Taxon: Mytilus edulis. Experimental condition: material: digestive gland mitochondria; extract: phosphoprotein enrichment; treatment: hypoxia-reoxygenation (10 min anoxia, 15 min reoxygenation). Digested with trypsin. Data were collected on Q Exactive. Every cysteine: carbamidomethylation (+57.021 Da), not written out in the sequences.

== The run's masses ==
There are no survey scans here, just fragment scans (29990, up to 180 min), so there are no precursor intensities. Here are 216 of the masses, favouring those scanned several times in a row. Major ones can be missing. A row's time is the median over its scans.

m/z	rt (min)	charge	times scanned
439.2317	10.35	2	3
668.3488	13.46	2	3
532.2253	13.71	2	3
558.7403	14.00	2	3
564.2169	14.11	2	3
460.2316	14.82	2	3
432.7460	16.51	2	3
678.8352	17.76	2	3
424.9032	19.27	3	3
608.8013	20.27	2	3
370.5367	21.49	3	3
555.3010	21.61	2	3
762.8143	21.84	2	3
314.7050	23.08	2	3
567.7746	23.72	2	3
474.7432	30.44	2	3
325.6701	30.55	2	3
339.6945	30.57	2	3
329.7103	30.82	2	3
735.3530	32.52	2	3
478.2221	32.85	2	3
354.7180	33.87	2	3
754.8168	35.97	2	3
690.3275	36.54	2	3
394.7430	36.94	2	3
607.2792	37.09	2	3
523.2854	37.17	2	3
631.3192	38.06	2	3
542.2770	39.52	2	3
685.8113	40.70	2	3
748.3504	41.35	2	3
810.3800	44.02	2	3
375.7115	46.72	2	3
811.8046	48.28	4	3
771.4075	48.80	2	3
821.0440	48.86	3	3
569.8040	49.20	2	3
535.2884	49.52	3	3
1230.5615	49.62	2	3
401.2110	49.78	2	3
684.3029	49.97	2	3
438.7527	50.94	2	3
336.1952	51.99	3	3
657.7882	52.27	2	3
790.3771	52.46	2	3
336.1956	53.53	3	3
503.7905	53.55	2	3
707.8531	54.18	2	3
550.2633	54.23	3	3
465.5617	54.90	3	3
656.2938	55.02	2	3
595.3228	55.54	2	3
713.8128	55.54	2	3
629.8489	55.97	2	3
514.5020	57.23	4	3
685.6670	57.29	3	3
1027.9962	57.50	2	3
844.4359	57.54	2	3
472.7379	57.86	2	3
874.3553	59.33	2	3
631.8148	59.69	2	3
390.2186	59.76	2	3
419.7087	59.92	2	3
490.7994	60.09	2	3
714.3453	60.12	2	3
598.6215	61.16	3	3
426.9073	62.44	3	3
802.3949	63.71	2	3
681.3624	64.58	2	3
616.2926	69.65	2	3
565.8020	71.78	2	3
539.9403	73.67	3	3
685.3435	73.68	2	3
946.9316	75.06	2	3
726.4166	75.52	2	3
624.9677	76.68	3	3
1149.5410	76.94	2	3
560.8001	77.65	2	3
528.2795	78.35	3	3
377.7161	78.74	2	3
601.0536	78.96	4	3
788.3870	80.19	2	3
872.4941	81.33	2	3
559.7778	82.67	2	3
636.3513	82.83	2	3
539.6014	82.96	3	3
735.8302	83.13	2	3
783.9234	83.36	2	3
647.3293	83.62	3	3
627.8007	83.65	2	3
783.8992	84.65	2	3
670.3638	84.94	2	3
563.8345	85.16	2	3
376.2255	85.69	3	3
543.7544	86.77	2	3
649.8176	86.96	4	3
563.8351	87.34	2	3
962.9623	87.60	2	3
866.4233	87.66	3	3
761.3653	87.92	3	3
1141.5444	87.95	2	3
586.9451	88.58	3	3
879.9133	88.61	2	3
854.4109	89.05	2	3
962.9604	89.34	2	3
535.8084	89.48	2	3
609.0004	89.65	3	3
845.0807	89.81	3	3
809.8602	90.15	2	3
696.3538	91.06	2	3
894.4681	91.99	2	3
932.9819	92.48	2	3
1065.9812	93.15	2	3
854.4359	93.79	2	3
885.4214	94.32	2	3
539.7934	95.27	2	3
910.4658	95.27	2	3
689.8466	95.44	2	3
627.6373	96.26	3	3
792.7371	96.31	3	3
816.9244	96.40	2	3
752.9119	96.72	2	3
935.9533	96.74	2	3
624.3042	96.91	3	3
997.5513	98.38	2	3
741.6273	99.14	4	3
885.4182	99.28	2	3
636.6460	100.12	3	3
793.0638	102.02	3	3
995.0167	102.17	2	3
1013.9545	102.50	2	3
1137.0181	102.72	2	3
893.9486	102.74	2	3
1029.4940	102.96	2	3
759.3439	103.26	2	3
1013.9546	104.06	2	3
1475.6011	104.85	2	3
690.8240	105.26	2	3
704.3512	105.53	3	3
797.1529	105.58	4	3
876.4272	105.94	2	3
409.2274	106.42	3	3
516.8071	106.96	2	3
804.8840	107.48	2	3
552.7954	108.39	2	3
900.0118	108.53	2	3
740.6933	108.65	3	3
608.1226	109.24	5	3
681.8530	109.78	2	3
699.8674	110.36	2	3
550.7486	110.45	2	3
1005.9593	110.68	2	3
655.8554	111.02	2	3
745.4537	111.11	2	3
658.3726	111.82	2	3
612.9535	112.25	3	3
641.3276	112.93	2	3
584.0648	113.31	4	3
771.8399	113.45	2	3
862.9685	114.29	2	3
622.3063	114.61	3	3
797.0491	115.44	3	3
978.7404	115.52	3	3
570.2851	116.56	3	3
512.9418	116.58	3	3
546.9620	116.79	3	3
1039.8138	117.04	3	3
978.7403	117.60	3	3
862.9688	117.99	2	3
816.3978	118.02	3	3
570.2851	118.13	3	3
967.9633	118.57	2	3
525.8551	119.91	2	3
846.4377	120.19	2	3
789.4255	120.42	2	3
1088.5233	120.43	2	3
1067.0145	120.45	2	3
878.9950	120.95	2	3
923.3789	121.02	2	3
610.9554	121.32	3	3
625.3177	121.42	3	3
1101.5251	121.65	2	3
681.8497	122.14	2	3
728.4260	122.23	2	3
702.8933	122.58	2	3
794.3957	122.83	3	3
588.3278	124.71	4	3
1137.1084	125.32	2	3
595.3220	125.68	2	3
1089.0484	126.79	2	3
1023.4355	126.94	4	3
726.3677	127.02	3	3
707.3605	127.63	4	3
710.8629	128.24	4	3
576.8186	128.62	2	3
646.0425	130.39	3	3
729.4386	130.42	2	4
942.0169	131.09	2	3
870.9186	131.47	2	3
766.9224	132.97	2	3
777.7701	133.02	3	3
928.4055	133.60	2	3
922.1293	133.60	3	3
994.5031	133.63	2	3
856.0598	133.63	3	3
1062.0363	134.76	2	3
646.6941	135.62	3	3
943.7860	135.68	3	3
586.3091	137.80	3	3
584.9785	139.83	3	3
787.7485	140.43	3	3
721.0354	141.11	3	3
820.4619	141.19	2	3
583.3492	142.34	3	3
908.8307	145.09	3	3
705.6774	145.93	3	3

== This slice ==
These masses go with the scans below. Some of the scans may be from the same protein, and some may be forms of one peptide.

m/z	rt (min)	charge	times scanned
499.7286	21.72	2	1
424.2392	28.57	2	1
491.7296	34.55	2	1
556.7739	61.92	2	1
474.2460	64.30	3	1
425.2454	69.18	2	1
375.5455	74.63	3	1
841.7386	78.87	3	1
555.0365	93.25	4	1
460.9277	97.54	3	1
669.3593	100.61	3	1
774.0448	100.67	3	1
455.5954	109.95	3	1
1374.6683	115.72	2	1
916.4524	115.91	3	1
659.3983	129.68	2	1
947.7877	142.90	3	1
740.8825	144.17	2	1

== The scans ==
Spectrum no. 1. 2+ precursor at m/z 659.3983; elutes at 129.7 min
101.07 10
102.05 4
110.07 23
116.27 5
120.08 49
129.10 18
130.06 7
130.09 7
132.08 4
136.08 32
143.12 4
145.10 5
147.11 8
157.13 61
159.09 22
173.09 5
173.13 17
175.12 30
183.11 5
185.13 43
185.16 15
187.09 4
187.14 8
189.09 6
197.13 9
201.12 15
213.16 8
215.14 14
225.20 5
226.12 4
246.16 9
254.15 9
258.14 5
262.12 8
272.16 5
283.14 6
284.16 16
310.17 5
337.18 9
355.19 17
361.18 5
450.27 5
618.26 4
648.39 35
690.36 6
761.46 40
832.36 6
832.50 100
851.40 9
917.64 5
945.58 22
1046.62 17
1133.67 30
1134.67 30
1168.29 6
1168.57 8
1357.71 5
Candidate: ALSTLALFNVLR
Match confidence: high, 99%
Source protein: ABCC9 (MEDL_63828, A0A8S3VBW3)
Marked peaks: Imm-F (120.08), a(2) (157.13), int. LS-CO (173.13), y(1) (175.12), int. LS-H2O (183.11), b(2) (185.13), int. VL-CO (185.16), int. TL-CO (187.14), int. ST (189.09), int. TL-H2O (197.13), int. LS (201.12), int. VL (213.16), int. TL (215.14), b(3)-H2O (254.15), int. FN (262.12), b(3) (272.16), b(4)-H2O (355.19), int. FNV (361.18), y(5) (648.39), y(6) (761.46), y(7) (832.50), y(8) (945.58), y(9) (1046.62), y(10) (1133.67), y(10) iso1 (1134.67)

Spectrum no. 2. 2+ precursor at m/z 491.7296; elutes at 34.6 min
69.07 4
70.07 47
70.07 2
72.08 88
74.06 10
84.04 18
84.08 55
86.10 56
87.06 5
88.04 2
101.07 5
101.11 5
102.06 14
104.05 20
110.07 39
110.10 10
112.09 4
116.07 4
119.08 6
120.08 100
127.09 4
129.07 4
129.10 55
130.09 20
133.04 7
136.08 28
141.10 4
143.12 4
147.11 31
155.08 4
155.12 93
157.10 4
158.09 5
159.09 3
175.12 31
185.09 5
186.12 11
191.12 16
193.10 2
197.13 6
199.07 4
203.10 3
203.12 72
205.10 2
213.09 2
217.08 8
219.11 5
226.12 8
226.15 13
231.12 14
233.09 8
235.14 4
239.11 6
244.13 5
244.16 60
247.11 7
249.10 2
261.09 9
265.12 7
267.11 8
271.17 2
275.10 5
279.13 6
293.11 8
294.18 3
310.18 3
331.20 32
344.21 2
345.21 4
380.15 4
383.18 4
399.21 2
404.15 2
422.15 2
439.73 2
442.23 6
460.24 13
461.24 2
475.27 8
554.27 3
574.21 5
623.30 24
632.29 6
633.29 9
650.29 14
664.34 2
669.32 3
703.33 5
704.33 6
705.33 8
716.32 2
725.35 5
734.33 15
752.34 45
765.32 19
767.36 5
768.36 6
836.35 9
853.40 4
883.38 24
Candidate: VMEYESPK
Match confidence: high, 99%
Source protein: ABCC9 (MEDL_63828, A0A8S3VBW3)
Marked peaks: Imm-P (70.07), Imm-V (72.08), Imm-E-H2O (84.04), Imm-K-NH3 (84.08), Imm-K (101.11), Imm-E (102.06), Imm-M (104.05), y(1)-H2O (129.10), y(1)-NH3 (130.09), Imm-Y (136.08), y(1) (147.11), a(2) (203.12), y(2)-H2O (226.15), b(2) (231.12), y(2) (244.16), y(3) (331.20), int. EYE-H2O (404.15), int. EYE (422.15), y(4)-H2O (442.23), y(4) (460.24), y(5) (623.30), y(6)-H2O (734.33), y(6) (752.34), b(7) (836.35), y(7) (883.38)

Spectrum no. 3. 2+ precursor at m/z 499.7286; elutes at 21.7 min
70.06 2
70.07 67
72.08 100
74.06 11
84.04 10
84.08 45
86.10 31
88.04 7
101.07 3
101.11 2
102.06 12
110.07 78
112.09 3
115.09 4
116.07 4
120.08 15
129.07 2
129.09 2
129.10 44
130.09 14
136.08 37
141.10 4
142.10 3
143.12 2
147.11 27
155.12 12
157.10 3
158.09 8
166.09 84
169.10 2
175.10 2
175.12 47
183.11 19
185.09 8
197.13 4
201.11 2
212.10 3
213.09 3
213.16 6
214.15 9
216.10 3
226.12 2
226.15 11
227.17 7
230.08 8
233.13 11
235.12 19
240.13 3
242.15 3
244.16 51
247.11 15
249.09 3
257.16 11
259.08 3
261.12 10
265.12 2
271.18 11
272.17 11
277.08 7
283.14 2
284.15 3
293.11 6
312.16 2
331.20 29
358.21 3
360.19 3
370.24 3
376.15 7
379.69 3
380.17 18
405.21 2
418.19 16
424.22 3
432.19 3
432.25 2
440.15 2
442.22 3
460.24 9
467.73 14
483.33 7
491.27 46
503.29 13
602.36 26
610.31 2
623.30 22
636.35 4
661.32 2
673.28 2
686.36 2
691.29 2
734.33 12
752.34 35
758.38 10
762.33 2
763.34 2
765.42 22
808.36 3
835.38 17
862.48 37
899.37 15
Compared with scan 2, this peptide measures about 16.00 Da heavier. Shared peaks include that scan's y(1), y(2), y(3), y(4), y(5) and y(6). Shifted by that mass: scan 2's b(2) to 247.11, y(7) to 899.37.
Candidate: VM[+15.9949]EYESPK
Match confidence: high, 99%
Source protein: ABCC9 (MEDL_63828, A0A8S3VBW3)
Marked peaks: Imm-P (70.07), Imm-V (72.08), Imm-E-H2O (84.04), Imm-K-NH3 (84.08), Imm-K (101.11), Imm-E (102.06), y(1)-H2O (129.10), y(1)-NH3 (130.09), Imm-Y (136.08), y(1) (147.11), b(2)-CH4SO (183.11), y(2)-H2O (226.15), y(2) (244.16), b(2) (247.11), y(5)++ (312.16), y(3) (331.20), b(3) (376.15), int. M[+15.9949]EY (440.15), y(4)-H2O (442.22), y(4) (460.24), prec-CH4SO++ (467.73), y(5) (623.30), b(6)-CH4SO (691.29), y(6)-H2O (734.33), y(6) (752.34), y(7)-CH4SO (835.38), y(7) (899.37)

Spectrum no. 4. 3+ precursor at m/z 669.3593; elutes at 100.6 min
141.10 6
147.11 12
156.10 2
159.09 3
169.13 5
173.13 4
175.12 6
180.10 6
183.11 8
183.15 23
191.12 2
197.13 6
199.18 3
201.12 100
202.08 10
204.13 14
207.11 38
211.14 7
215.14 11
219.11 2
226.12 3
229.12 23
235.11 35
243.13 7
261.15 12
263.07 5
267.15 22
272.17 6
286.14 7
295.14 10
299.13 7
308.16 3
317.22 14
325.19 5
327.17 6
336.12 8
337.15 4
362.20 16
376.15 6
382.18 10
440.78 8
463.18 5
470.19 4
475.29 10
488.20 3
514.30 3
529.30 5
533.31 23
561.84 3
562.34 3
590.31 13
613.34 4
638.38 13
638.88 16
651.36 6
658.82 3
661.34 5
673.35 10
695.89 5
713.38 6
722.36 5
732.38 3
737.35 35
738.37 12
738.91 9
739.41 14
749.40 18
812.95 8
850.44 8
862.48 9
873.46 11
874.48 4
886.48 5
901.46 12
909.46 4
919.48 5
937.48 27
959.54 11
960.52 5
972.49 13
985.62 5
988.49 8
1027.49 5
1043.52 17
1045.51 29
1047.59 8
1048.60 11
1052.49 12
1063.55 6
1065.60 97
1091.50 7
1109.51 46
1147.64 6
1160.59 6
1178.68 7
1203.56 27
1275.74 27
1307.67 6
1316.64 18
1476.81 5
Candidate: YAFFSNPIPVRPSPDLGK picked at isotope +1
Match confidence: fairly high, 85%
Not ruled out: YAFFSN[+0.9840]PIPVRPSPDLGK (very low, 10%)
Source protein: ABCC9 (MEDL_63828, A0A8S3VBW3)
Marked peaks for the first candidate: y(1) (147.11), y(2) (204.13), a(2) (207.11), b(2) (235.11), int. DLG (286.14), int. SNP (299.13), y(3) (317.22), int. NPI (325.19), b(3) (382.18), y(5) (529.30), y(10)++ (533.31), y(12)++ (638.38), y(12)++ iso1 (638.88), y(7) (713.38), y(14)++ (738.91), y(10)-H2O (1047.59), y(10)-H2O iso1 (1048.60), y(10) (1065.60), y(11) (1178.68), y(12) (1275.74), y(14) (1476.81)

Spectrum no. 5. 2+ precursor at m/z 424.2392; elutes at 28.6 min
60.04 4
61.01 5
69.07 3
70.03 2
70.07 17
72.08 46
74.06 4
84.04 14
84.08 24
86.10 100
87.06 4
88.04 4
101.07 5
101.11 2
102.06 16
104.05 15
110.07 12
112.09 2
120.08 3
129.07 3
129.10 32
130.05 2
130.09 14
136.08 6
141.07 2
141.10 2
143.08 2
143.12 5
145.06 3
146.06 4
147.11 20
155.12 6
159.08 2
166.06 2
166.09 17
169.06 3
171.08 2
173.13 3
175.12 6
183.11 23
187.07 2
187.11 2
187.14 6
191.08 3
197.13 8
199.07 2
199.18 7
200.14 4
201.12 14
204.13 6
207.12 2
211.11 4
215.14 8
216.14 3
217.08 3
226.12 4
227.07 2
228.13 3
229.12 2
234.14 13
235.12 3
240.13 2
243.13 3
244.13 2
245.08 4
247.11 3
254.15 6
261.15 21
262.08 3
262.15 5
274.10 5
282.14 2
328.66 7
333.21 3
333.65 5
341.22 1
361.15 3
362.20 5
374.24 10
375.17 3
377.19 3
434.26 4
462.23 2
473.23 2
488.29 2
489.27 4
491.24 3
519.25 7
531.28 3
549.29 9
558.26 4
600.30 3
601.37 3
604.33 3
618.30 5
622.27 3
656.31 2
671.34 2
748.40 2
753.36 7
Candidate: VM[+15.9949]NLINK
Match confidence: high, 98%
Source protein: ABCC9 (MEDL_63828, A0A8S3VBW3)
Marked peaks: Imm-V (72.08), Imm-K-NH3 (84.08), Imm-L/I (86.10), Imm-N (87.06), Imm-K (101.11), Imm-M (104.05), y(1)-H2O (129.10), y(1)-NH3 (130.09), y(1) (147.11), b(2)-CH4SO (183.11), y(2)-NH3 (244.13), b(2) (247.11), y(2) (261.15), int. NLI (341.22), b(3) (361.15), y(3) (374.24), int. M[+15.9949]NL (375.17), y(5) (601.37), y(6) (748.40)

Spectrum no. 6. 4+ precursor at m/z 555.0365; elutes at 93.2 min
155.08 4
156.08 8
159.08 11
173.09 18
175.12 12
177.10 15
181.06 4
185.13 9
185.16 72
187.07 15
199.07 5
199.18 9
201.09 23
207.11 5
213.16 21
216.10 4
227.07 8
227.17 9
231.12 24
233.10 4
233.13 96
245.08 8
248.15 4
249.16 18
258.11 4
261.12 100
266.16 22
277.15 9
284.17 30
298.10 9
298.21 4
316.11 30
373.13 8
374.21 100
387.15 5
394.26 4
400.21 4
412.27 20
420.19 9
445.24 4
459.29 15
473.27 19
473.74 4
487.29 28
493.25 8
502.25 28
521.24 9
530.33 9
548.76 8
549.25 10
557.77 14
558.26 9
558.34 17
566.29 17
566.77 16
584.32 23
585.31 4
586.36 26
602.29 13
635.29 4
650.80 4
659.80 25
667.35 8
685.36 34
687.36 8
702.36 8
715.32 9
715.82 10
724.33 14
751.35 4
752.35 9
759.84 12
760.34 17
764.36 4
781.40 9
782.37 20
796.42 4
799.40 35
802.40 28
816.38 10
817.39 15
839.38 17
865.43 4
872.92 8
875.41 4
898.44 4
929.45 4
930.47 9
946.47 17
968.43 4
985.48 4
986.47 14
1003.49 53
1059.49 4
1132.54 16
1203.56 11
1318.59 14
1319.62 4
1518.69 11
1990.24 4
Candidate: VIPYLLAEDAEGFNTGDKHK
Match confidence: high, 99%
Source protein: ABCC9 (MEDL_63828, A0A8S3VBW3)
Marked peaks: int. TG (159.08), int. AE-CO (173.09), int. LA (185.13), a(2) (185.16), int. DA (187.07), int. LL-CO (199.18), int. AE (201.09), b(2) (213.16), int. NT (216.10), int. ED-H2O (227.07), int. LL (227.17), int. PY-CO (233.13), int. ED (245.08), int. YL-CO (249.16), int. AEG (258.11), int. PY (261.12), y(2)-H2O (266.16), int. YL (277.15), y(2) (284.17), int. AED-H2O (298.10), int. LLA (298.21), int. AED (316.11), int. DAEG (373.13), int. IPY (374.21), int. AEDA (387.15), y(3)-H2O (394.26), y(7)++ (400.21), y(3) (412.27), b(4) (473.27), y(8)++ (473.74), int. IPYL (487.29), y(9)-H2O++ (493.25), y(9)++ (502.25), y(10)-H2O++ (557.77), y(10)-NH3++ (558.26), y(10)++ (566.77), y(5) (584.32), b(5) (586.36), y(11)++ (602.29), y(12)-H2O++ (650.80), y(12)++ (659.80), y(6)-H2O (667.35), y(6) (685.36), y(13)-H2O++ (715.32), y(13)-NH3++ (715.82), y(13)++ (724.33), y(14)++ (759.84), y(14)++ iso1 (760.34), y(7)-H2O (781.40), y(7)-NH3 (782.37), y(7) (799.40), y(15)++ (816.38), y(16)++ (872.92), y(8)-NH3 (929.45), y(8) (946.47), y(9)-H2O (985.48), y(9)-NH3 (986.47), y(9) (1003.49), y(10) (1132.54), y(11) (1203.56), y(12) (1318.59), y(14) (1518.69)

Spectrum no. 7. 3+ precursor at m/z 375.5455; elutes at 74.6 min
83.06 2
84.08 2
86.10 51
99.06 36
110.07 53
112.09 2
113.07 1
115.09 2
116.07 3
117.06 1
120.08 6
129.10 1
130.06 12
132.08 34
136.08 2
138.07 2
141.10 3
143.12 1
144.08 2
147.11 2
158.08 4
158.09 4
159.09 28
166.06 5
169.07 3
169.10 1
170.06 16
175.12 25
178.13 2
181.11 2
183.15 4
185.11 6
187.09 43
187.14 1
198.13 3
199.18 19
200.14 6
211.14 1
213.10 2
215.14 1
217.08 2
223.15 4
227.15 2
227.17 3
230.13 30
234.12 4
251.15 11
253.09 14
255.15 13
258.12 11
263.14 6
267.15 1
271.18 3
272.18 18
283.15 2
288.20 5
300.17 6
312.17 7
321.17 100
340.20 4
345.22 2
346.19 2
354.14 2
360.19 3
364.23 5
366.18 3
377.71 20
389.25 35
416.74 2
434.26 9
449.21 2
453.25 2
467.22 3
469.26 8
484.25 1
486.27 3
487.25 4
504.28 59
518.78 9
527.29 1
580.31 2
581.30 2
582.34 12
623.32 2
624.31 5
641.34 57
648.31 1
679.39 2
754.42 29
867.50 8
Candidate: AWLLHDTLR
Match confidence: high, 99%
Source protein: ABCC9 (MEDL_63828, A0A8S3VBW3)
Marked peaks: Imm-L/I (86.10), Imm-H (110.07), Imm-R-NH3 (112.09), y(1)-NH3 (158.09), Imm-W (159.09), y(1) (175.12), int. TL-CO (187.14), int. LL-CO (199.18), int. TL (215.14), int. DT (217.08), int. LH-CO (223.15), int. LL (227.17), a(2) (230.13), int. LH (251.15), int. HD (253.09), b(2) (258.12), y(2)-NH3 (271.18), int. WL-CO (272.18), y(2) (288.20), int. WL (300.17), y(5)-H2O++ (312.17), y(5)++ (321.17), int. HDT (354.14), int. LLH (364.23), int. LHD (366.18), y(6)++ (377.71), y(3) (389.25), y(7)++ (434.26), int. LHDT (467.22), y(4)-H2O (486.27), y(4)-NH3 (487.25), y(4) (504.28), y(8)-NH3++ (518.78), y(5)-H2O (623.32), y(5)-NH3 (624.31), y(5) (641.34), y(6) (754.42), y(7) (867.50)

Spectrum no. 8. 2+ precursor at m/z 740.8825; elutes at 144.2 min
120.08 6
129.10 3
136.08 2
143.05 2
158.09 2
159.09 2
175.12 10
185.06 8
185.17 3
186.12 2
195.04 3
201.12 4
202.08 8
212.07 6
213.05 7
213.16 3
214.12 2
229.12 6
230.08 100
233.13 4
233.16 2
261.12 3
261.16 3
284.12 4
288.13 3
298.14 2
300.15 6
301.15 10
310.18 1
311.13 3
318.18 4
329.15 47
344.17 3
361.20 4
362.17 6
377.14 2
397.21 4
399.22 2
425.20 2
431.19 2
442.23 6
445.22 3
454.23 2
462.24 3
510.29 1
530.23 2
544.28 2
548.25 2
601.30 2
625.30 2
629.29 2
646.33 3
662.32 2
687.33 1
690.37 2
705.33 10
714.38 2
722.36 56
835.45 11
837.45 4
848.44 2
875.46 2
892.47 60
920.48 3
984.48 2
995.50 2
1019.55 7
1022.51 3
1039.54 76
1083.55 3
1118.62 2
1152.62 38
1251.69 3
Candidate: DNVLFGLPYTWR
Match confidence: high, 99%
Source protein: ABCC9 (MEDL_63828, A0A8S3VBW3)
Marked peaks: Imm-F (120.08), Imm-Y (136.08), y(1)-NH3 (158.09), Imm-W (159.09), y(1) (175.12), int. VL-CO (185.17), int. NV-CO (186.12), a(2) (202.08), b(2)-H2O (212.07), b(2)-NH3 (213.05), int. VL (213.16), int. NV (214.12), b(2) (230.08), int. PY-CO (233.13), int. LF-CO (233.16), int. PY (261.12), int. LF (261.16), int. TW (288.13), a(3) (301.15), b(3)-H2O (311.13), int. LFG (318.18), b(3) (329.15), y(2) (361.20), int. PYT (362.17), b(4)-NH3 (425.20), b(4) (442.23), y(3)-NH3 (445.22), y(3) (462.24), int. PYTW (548.25), y(4) (625.30), b(6)-NH3 (629.29), b(6) (646.33), y(5)-NH3 (705.33), y(5) (722.36), y(6) (835.45), y(7) (892.47), y(8)-NH3 (1022.51), y(8) (1039.54), y(9) (1152.62), y(10) (1251.69)

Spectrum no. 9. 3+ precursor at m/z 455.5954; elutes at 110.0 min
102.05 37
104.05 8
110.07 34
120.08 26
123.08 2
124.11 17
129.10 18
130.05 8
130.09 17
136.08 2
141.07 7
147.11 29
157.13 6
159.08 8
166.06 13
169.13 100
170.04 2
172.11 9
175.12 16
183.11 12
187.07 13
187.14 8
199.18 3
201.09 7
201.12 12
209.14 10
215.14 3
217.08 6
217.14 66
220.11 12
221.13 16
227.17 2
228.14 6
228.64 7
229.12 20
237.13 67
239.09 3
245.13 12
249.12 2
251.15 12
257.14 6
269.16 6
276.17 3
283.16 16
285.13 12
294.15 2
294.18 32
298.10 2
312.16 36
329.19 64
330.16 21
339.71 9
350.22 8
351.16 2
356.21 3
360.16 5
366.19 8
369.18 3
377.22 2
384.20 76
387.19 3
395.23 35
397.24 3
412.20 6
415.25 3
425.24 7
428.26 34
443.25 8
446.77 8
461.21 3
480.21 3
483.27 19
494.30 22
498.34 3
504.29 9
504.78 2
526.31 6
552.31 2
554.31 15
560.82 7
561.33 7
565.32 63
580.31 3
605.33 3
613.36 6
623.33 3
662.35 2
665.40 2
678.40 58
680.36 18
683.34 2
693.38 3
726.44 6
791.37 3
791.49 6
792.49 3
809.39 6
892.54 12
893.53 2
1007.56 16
Candidate: LMLDTILHVPGR
Match confidence: high, 99%
Source protein: ABCC9 (MEDL_63828, A0A8S3VBW3)
Marked peaks: Imm-M (104.05), Imm-H (110.07), y(1) (175.12), a(2) (217.14), b(2) (245.13), y(5)++ (283.16), int. LDT-H2O (312.16), y(3) (329.19), int. LDT (330.16), y(6)++ (339.71), int. LHV (350.22), int. MLD (360.16), y(4) (428.26), int. LDTI (443.25), y(8)++ (446.77), int. MLDT (461.21), y(9)++ (504.29), y(10)-NH3++ (552.31), y(10)++ (560.82), y(10)++ iso1 (561.33), y(5) (565.32), y(6) (678.40), y(8) (892.54), y(9) (1007.56)
Probable second peptide in the scan: VHFVAEGEVTFK (3+), giving y(1) (147.11), b(2) (237.13), y(2) (294.18), b(3) (384.20), y(3) (395.23), b(4) (483.27), y(4) (494.30), b(5) (554.31), y(6) (680.36)

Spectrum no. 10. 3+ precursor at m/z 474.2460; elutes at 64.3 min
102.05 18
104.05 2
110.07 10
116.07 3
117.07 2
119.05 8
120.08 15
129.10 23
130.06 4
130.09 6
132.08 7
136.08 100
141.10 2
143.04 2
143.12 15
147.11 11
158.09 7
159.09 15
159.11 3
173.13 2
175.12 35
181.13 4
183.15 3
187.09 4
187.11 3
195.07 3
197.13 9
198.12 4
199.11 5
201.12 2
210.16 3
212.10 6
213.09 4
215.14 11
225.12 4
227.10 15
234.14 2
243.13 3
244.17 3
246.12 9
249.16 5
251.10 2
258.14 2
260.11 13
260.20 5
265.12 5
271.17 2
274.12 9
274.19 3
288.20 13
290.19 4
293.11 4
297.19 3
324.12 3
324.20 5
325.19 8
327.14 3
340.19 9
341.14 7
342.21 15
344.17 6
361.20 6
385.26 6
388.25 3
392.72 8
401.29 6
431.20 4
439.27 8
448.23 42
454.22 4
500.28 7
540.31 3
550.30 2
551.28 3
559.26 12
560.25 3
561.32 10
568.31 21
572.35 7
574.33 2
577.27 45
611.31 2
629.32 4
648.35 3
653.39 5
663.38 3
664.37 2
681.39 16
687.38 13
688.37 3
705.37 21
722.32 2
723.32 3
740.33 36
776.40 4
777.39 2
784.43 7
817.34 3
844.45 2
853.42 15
Candidate: KVNPELYESWR
Match confidence: high, 99%
Source protein: ABCC9 (MEDL_63828, A0A8S3VBW3)
Marked peaks: Imm-E (102.05), Imm-Y (136.08), y(1)-NH3 (158.09), Imm-W (159.09), y(1) (175.12), int. PE-CO (199.11), b(2)-H2O (210.16), int. NP (212.10), int. EL-CO (215.14), int. EL-H2O (225.12), int. PE (227.10), int. EL (243.13), int. SW-CO (246.12), int. YE-CO (265.12), int. SW (274.12), int. YE (293.11), b(3)-H2O (324.20), b(3)-NH3 (325.19), int. PEL (340.19), int. NPE (341.14), b(3) (342.21), y(2)-NH3 (344.17), y(2) (361.20), y(3)-NH3 (431.20), b(4) (439.27), y(3) (448.23), a(5) (540.31), b(5)-H2O (550.30), b(5)-NH3 (551.28), y(4)-H2O (559.26), b(5) (568.31), y(4) (577.27), a(6) (653.39), b(6)-H2O (663.38), b(6)-NH3 (664.37), b(6) (681.39), y(5)-H2O (722.32), y(5) (740.33), b(7) (844.45), y(6) (853.42)

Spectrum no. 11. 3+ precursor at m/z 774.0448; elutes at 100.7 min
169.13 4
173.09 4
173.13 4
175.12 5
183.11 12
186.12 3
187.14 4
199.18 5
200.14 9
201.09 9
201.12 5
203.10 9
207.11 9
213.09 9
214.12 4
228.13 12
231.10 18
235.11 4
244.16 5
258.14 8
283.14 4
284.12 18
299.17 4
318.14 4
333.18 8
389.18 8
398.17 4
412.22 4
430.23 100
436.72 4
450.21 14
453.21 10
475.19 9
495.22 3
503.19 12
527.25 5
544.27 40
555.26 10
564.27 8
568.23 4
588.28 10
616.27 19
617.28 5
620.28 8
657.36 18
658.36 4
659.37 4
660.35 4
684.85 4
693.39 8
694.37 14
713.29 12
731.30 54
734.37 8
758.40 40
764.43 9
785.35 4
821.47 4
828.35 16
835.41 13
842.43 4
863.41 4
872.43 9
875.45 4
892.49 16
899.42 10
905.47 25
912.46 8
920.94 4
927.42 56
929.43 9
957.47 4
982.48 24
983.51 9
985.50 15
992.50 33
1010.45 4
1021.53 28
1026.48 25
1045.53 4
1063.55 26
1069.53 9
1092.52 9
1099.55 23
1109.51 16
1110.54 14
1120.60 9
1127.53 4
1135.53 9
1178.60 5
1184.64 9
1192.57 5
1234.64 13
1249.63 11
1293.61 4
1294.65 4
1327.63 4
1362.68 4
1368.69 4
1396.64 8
Candidate: YDSHLDPVVTEASFTINPGEK picked at isotope +1
Match confidence: high, 99%
Source protein: ABCC9 (MEDL_63828, A0A8S3VBW3)
Marked peaks: int. EA-CO (173.09), int. VT-CO (173.13), int. VT-H2O (183.11), int. IN-CO (200.14), int. EA (201.09), int. VT (201.12), int. TE-CO (203.10), int. SF-CO (207.11), int. DP (213.09), int. IN (228.13), int. TE (231.10), int. SF (235.11), y(2)-H2O (258.14), int. PGE (284.12), y(3) (333.18), int. NPGE (398.17), y(4)-H2O (412.22), y(4) (430.23), int. DSHL (453.21), a(4) (475.19), b(4) (503.19), y(5)-NH3 (527.25), y(5) (544.27), b(10)-H2O++ (555.26), b(10)++ (564.27), y(11)-NH3++ (588.28), b(5) (616.27), b(6)-H2O (713.29), b(6) (731.30), y(7) (758.40), b(7) (828.35), a(8) (899.42), y(8) (905.47), b(8) (927.42), y(9) (992.50), b(9) (1026.48), y(10)-H2O (1045.53), y(20)-H2O++ (1069.53), b(10) (1127.53), y(11) (1192.57), b(13)-H2O (1396.64)

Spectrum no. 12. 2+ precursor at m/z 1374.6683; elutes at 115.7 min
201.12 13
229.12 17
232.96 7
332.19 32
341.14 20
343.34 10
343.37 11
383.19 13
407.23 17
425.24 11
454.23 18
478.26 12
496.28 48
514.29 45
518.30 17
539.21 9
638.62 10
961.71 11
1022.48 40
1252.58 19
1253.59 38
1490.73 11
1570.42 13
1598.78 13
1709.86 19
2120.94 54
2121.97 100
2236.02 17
Candidate: EVITALPDQLN[+0.9840]SDVTEGGENFSVGQK
Match confidence: low, 45%
Not ruled out: EVITALPDQLNSDVTEGGENFSVGQK picked at isotope +1 (very low, 30%); EVITALPDQ[+0.9840]LNSDVTEGGENFSVGQK (very low, 15%)
Source protein: ABCC9 (MEDL_63828, A0A8S3VBW3)
Marked peaks for the first candidate: a(2) (201.12), b(2) (229.12), y(3) (332.19), int. PDQ (341.14), b(4)-H2O (425.24), int. LPDQ (454.23), b(5)-H2O (496.28), b(5) (514.29), y(5) (518.30), y(10) (1022.48), y(12) (1252.58), y(20) (2121.97)

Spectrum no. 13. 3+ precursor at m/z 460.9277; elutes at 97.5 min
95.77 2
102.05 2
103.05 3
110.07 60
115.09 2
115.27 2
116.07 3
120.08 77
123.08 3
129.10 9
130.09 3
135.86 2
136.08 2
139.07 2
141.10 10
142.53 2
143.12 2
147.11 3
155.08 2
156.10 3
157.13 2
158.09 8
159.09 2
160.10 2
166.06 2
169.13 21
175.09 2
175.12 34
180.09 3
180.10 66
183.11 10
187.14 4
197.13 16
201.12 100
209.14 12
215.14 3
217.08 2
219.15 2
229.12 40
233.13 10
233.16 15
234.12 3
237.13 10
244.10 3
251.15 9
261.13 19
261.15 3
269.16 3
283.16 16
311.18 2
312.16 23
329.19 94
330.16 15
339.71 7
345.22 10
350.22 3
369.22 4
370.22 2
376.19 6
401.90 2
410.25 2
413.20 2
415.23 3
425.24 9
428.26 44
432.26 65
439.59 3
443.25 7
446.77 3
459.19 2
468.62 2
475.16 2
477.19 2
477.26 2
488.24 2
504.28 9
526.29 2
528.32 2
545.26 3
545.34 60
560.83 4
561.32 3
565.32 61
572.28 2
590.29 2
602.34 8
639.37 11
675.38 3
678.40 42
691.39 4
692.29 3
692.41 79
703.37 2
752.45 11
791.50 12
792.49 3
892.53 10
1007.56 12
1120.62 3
Compared with scan 9, this peptide measures about 16.00 Da heavier. Shared peaks include scan 9's y(5)++, y(6), y(6)++, y(8), y(8)++, y(9), y(9)++ and y(10)++. Moved by the same mass: scan 9's b(2) to 261.13.
Candidate: LM[+15.9949]LDTILHVPGR
Match confidence: high, 99%
Source protein: ABCC9 (MEDL_63828, A0A8S3VBW3)
Marked peaks: Imm-H (110.07), y(1)-NH3 (158.09), y(1) (175.12), b(2)-CH4SO (197.13), a(2) (233.13), b(2) (261.13), y(5)++ (283.16), y(3)-H2O (311.18), y(3) (329.19), y(6)++ (339.71), int. LHV (350.22), y(4)-H2O (410.25), b(4)-CH4SO (425.24), y(4) (428.26), prec-CH4SO+++ (439.59), int. LDTI (443.25), y(8)++ (446.77), b(8)++ (477.26), y(9)++ (504.28), b(5)-CH4SO (526.29), y(10)++ (560.83), y(5) (565.32), b(5)-H2O (572.28), b(5) (590.29), b(6)-CH4SO (639.37), a(6) (675.38), y(6) (678.40), b(6) (703.37), b(7)-CH4SO (752.45), y(7) (791.50), y(8) (892.53), y(9) (1007.56)

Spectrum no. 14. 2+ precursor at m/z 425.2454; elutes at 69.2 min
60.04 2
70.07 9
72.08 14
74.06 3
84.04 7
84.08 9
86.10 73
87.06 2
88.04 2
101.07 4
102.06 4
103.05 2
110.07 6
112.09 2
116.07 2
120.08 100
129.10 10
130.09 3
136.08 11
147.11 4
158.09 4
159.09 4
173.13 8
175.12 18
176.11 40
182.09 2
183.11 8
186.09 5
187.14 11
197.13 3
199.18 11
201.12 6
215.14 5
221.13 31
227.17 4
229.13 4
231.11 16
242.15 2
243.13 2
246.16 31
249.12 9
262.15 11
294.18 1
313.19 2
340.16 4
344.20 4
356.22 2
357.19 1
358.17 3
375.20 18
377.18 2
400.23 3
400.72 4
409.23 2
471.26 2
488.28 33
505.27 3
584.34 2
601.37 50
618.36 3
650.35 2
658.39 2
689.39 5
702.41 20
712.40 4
Candidate: FTLIEAR
Match confidence: high, 98%
Source protein: ABCC9 (MEDL_63828, A0A8S3VBW3)
Marked peaks: Imm-T (74.06), Imm-E-H2O (84.04), Imm-L/I (86.10), Imm-E (102.06), Imm-R-NH3 (112.09), Imm-F (120.08), y(1)-NH3 (158.09), y(1) (175.12), int. TL-CO (187.14), int. TL-H2O (197.13), int. LI-CO (199.18), int. TL (215.14), a(2) (221.13), int. LI (227.17), y(2)-NH3 (229.13), b(2)-H2O (231.11), int. IE (243.13), y(2) (246.16), b(2) (249.12), b(3)-H2O (344.20), int. LIE (356.22), y(3)-H2O (357.19), y(3)-NH3 (358.17), y(3) (375.20), y(4)-NH3 (471.26), y(4) (488.28), y(5)-NH3 (584.34), y(5) (601.37), y(6) (702.41)

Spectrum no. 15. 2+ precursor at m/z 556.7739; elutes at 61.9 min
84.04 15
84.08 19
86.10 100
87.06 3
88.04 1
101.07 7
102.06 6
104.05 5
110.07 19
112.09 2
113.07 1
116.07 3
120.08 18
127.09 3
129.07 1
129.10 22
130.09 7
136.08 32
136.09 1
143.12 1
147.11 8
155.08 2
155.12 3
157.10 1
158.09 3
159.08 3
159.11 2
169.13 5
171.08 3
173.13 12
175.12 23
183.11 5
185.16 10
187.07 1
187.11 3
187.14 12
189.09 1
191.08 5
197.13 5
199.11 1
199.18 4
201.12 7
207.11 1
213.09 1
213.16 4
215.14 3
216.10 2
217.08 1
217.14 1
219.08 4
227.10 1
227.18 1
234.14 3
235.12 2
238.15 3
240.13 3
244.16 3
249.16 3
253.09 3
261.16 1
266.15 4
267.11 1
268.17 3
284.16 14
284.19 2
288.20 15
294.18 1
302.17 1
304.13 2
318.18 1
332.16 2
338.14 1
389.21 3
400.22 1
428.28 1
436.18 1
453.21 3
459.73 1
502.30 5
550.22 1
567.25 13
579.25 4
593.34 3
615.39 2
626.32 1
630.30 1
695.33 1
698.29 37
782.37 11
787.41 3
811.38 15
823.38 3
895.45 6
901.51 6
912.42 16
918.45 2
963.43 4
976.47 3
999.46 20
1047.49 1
Candidate: ISTIMNYDR
Match confidence: high, 99%
Source protein: ABCC9 (MEDL_63828, A0A8S3VBW3)
Marked peaks: Imm-L/I (86.10), Imm-N (87.06), Imm-D (88.04), Imm-M (104.05), Imm-R-NH3 (112.09), Imm-Y (136.08), y(1)-NH3 (158.09), int. ST-H2O (171.08), a(2) (173.13), y(1) (175.12), b(2)-H2O (183.11), int. TI-CO (187.14), int. ST (189.09), int. TI-H2O (197.13), b(2) (201.12), int. TI (215.14), b(3)-H2O (284.16), b(3) (302.17), y(3)-NH3 (436.18), y(3) (453.21), y(4)-NH3 (550.22), y(4) (567.25), y(5) (698.29), y(6) (811.38), y(7) (912.42), y(8) (999.46)

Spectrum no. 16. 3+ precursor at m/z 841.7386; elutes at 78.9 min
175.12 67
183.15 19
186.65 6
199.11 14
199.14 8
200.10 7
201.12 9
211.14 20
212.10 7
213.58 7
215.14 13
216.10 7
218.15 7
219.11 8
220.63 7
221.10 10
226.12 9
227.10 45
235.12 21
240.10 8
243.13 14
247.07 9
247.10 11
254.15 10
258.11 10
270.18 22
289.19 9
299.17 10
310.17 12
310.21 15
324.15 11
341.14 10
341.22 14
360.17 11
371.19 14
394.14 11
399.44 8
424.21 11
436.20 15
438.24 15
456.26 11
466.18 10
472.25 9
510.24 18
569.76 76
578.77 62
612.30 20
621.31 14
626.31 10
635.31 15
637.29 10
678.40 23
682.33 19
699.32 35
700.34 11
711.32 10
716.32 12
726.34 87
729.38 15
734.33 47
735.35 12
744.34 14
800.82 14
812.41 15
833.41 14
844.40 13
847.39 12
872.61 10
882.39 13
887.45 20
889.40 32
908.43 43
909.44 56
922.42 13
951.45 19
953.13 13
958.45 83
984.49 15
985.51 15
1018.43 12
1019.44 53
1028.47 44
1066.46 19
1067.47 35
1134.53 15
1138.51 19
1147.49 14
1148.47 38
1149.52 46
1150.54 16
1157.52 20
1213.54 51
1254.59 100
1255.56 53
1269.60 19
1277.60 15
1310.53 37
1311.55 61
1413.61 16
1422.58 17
Candidate: HPLEQEHLGDLPESELSSTNYK
Match confidence: high, 99%
Source protein: ABCC9 (MEDL_63828, A0A8S3VBW3)
Marked peaks: b(2) (235.12), y(2) (310.17), int. LEQ (371.19), y(3) (424.21), b(7)++ (436.20), b(10)-H2O++ (569.76), b(10)++ (578.77), y(5) (612.30), b(11)-H2O++ (626.31), b(11)++ (635.31), y(6) (699.32), b(6)-H2O (716.32), b(6) (734.33), y(7) (812.41), b(15)-H2O++ (847.39), y(17)-NH3++ (951.45), b(8) (984.49), y(9) (1028.47), b(10)-H2O (1138.51), y(10) (1157.52), y(11) (1254.59), b(11) (1269.60)

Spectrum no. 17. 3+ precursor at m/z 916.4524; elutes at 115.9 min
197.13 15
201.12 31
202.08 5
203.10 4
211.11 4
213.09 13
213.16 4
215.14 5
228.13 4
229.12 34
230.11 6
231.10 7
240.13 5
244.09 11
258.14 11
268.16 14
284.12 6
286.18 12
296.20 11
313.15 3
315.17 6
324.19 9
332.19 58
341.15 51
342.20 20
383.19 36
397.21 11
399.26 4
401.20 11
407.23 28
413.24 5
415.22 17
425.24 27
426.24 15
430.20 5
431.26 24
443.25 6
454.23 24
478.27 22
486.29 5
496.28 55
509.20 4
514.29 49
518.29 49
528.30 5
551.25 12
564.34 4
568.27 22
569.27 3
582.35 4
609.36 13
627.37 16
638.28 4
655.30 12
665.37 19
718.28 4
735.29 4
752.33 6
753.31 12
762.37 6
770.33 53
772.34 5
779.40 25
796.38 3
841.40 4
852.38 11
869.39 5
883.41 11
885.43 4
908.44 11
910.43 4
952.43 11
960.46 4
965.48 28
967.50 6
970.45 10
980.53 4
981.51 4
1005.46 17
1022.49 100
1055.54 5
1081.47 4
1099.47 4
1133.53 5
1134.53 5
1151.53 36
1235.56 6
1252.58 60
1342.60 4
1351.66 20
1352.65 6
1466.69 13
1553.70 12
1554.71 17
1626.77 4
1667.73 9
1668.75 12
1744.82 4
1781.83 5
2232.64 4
Candidate: EVITALPDQLNSDVTEGGENFSVGQK
Match confidence: high, 99%
Source protein: ABCC9 (MEDL_63828, A0A8S3VBW3)
Marked peaks: int. IT-H2O (197.13), a(2) (201.12), int. NS (202.08), int. TE-CO (203.10), b(2)-H2O (211.11), int. PD (213.09), int. VI (213.16), int. IT (215.14), int. LN (228.13), b(2) (229.12), int. TE (231.10), int. DQ (244.09), y(2)-NH3 (258.14), int. ITA-H2O (268.16), int. ITA (286.18), y(3)-NH3 (315.17), b(3)-H2O (324.19), y(3) (332.19), int. PDQ (341.15), b(3) (342.20), int. ALPD (397.21), int. ITAL (399.26), b(4)-H2O (425.24), y(4) (431.26), b(4) (443.25), int. LPDQ (454.23), a(5) (486.29), b(5)-H2O (496.28), b(5) (514.29), y(5) (518.29), int. PDQLN (568.27), b(6)-H2O (609.36), b(6) (627.37), int. PDQLNS (655.30), y(6) (665.37), y(7)-NH3 (762.37), y(7) (779.40), y(8) (908.44), prec-H2O+++ (910.43), y(9) (965.48), b(9) (967.50), y(10)-NH3 (1005.46), y(10) (1022.49), y(11)-H2O (1133.53), y(11)-NH3 (1134.53), y(11) (1151.53), y(12)-NH3 (1235.56), y(12) (1252.58), y(13) (1351.66), y(14) (1466.69), y(15) (1553.70), y(15) iso1 (1554.71), y(16) (1667.73)

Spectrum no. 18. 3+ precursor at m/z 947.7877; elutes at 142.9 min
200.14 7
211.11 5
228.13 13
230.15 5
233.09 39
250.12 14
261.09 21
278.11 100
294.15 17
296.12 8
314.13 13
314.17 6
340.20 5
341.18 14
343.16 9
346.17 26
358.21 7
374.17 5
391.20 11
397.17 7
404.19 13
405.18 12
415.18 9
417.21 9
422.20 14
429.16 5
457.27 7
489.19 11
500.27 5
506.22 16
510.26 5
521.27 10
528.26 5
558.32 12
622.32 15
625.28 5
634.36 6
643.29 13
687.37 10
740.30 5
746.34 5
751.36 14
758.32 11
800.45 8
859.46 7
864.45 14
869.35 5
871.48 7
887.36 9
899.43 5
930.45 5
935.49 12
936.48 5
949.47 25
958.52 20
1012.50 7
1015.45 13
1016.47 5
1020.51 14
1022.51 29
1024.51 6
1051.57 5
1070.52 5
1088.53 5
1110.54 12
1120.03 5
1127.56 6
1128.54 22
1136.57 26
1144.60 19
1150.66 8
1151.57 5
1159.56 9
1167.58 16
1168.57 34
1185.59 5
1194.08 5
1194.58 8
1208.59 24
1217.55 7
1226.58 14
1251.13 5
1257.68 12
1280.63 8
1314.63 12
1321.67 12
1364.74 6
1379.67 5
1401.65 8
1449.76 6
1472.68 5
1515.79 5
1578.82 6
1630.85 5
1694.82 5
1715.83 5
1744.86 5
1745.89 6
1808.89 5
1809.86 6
Candidate: YNLDPTDTLDDEKLWSALETVQM[+15.9949]K
Match confidence: high, 99%
Source protein: ABCC9 (MEDL_63828, A0A8S3VBW3)
Marked peaks: y(2)-CH4SO (230.15), a(2) (250.12), b(2)-NH3 (261.09), b(2) (278.11), y(2) (294.15), int. DPT-H2O (296.12), int. DPT (314.13), int. ALE (314.17), int. NLD (343.16), y(3)-CH4SO (358.21), b(3)-NH3 (374.17), b(3) (391.20), y(3)-H2O (404.19), y(3)-NH3 (405.18), int. PTDT (415.18), y(3) (422.20), int. DPTD (429.16), y(4)-CH4SO (457.27), b(4)-NH3 (489.19), b(4) (506.22), y(4) (521.27), int. PTDTL (528.26), y(5)-CH4SO (558.32), y(5) (622.32), int. PTDTLD (643.29), y(6)-CH4SO (687.37), y(6) (751.36), y(7)-CH4SO (800.45), y(7) (864.45), y(8)-CH4SO (871.48), y(8) (935.49), y(9)-CH4SO (958.52), y(9) (1022.51), y(19)++ (1120.03), y(20)-CH4SO++ (1136.57), y(10)-CH4SO (1144.60), y(20)-H2O++ (1159.56), y(20)++ (1168.57), y(10) (1208.59), y(11)-CH4SO (1257.68), y(11) (1321.67), y(12) (1449.76), y(13) (1578.82), y(15)-CH4SO (1744.86)

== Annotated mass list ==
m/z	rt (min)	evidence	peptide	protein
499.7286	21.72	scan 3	VM[+15.9949]EYESPK	ABCC9 (A0A8S3VBW3)
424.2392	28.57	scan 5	VM[+15.9949]NLINK	ABCC9 (A0A8S3VBW3)
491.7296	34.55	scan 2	VMEYESPK	ABCC9 (A0A8S3VBW3)
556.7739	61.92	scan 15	ISTIMNYDR	ABCC9 (A0A8S3VBW3)
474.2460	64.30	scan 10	KVNPELYESWR	ABCC9 (A0A8S3VBW3)
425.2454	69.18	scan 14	FTLIEAR	ABCC9 (A0A8S3VBW3)
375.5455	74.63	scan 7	AWLLHDTLR	ABCC9 (A0A8S3VBW3)
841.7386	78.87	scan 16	HPLEQEHLGDLPESELSSTNYK	ABCC9 (A0A8S3VBW3)
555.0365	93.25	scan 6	VIPYLLAEDAEGFNTGDKHK	ABCC9 (A0A8S3VBW3)
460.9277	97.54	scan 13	LM[+15.9949]LDTILHVPGR	ABCC9 (A0A8S3VBW3)
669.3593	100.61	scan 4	YAFFSNPIPVRPSPDLGK picked at isotope +1	ABCC9 (A0A8S3VBW3)
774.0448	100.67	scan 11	YDSHLDPVVTEASFTINPGEK picked at isotope +1	ABCC9 (A0A8S3VBW3)
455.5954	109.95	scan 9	LMLDTILHVPGR	ABCC9 (A0A8S3VBW3)
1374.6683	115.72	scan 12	EVITALPDQLN[+0.9840]SDVTEGGENFSVGQK (uncertain)	ABCC9 (A0A8S3VBW3)
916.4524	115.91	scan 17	EVITALPDQLNSDVTEGGENFSVGQK	ABCC9 (A0A8S3VBW3)
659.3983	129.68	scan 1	ALSTLALFNVLR	ABCC9 (A0A8S3VBW3)
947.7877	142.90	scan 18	YNLDPTDTLDDEKLWSALETVQM[+15.9949]K	ABCC9 (A0A8S3VBW3)
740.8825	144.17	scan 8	DNVLFGLPYTWR	ABCC9 (A0A8S3VBW3)

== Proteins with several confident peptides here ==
- Scans 1, 2, 3, 4, 5, 6, 7, 8, 9, 10, 11, 12, 13, 14, 15, 16, 17 and 18: 15 peptides of ABCC9 (MEDL_63828, A0A8S3VBW3). These scans cover residues 112-129, 158-179, 518-529, 552-571, 684-690, 767-787, 909-919, 1140-1151, 1265-1271, 1392-1412, 1476-1525, 1578-1586 and 1595-1602 of its 1622 residues.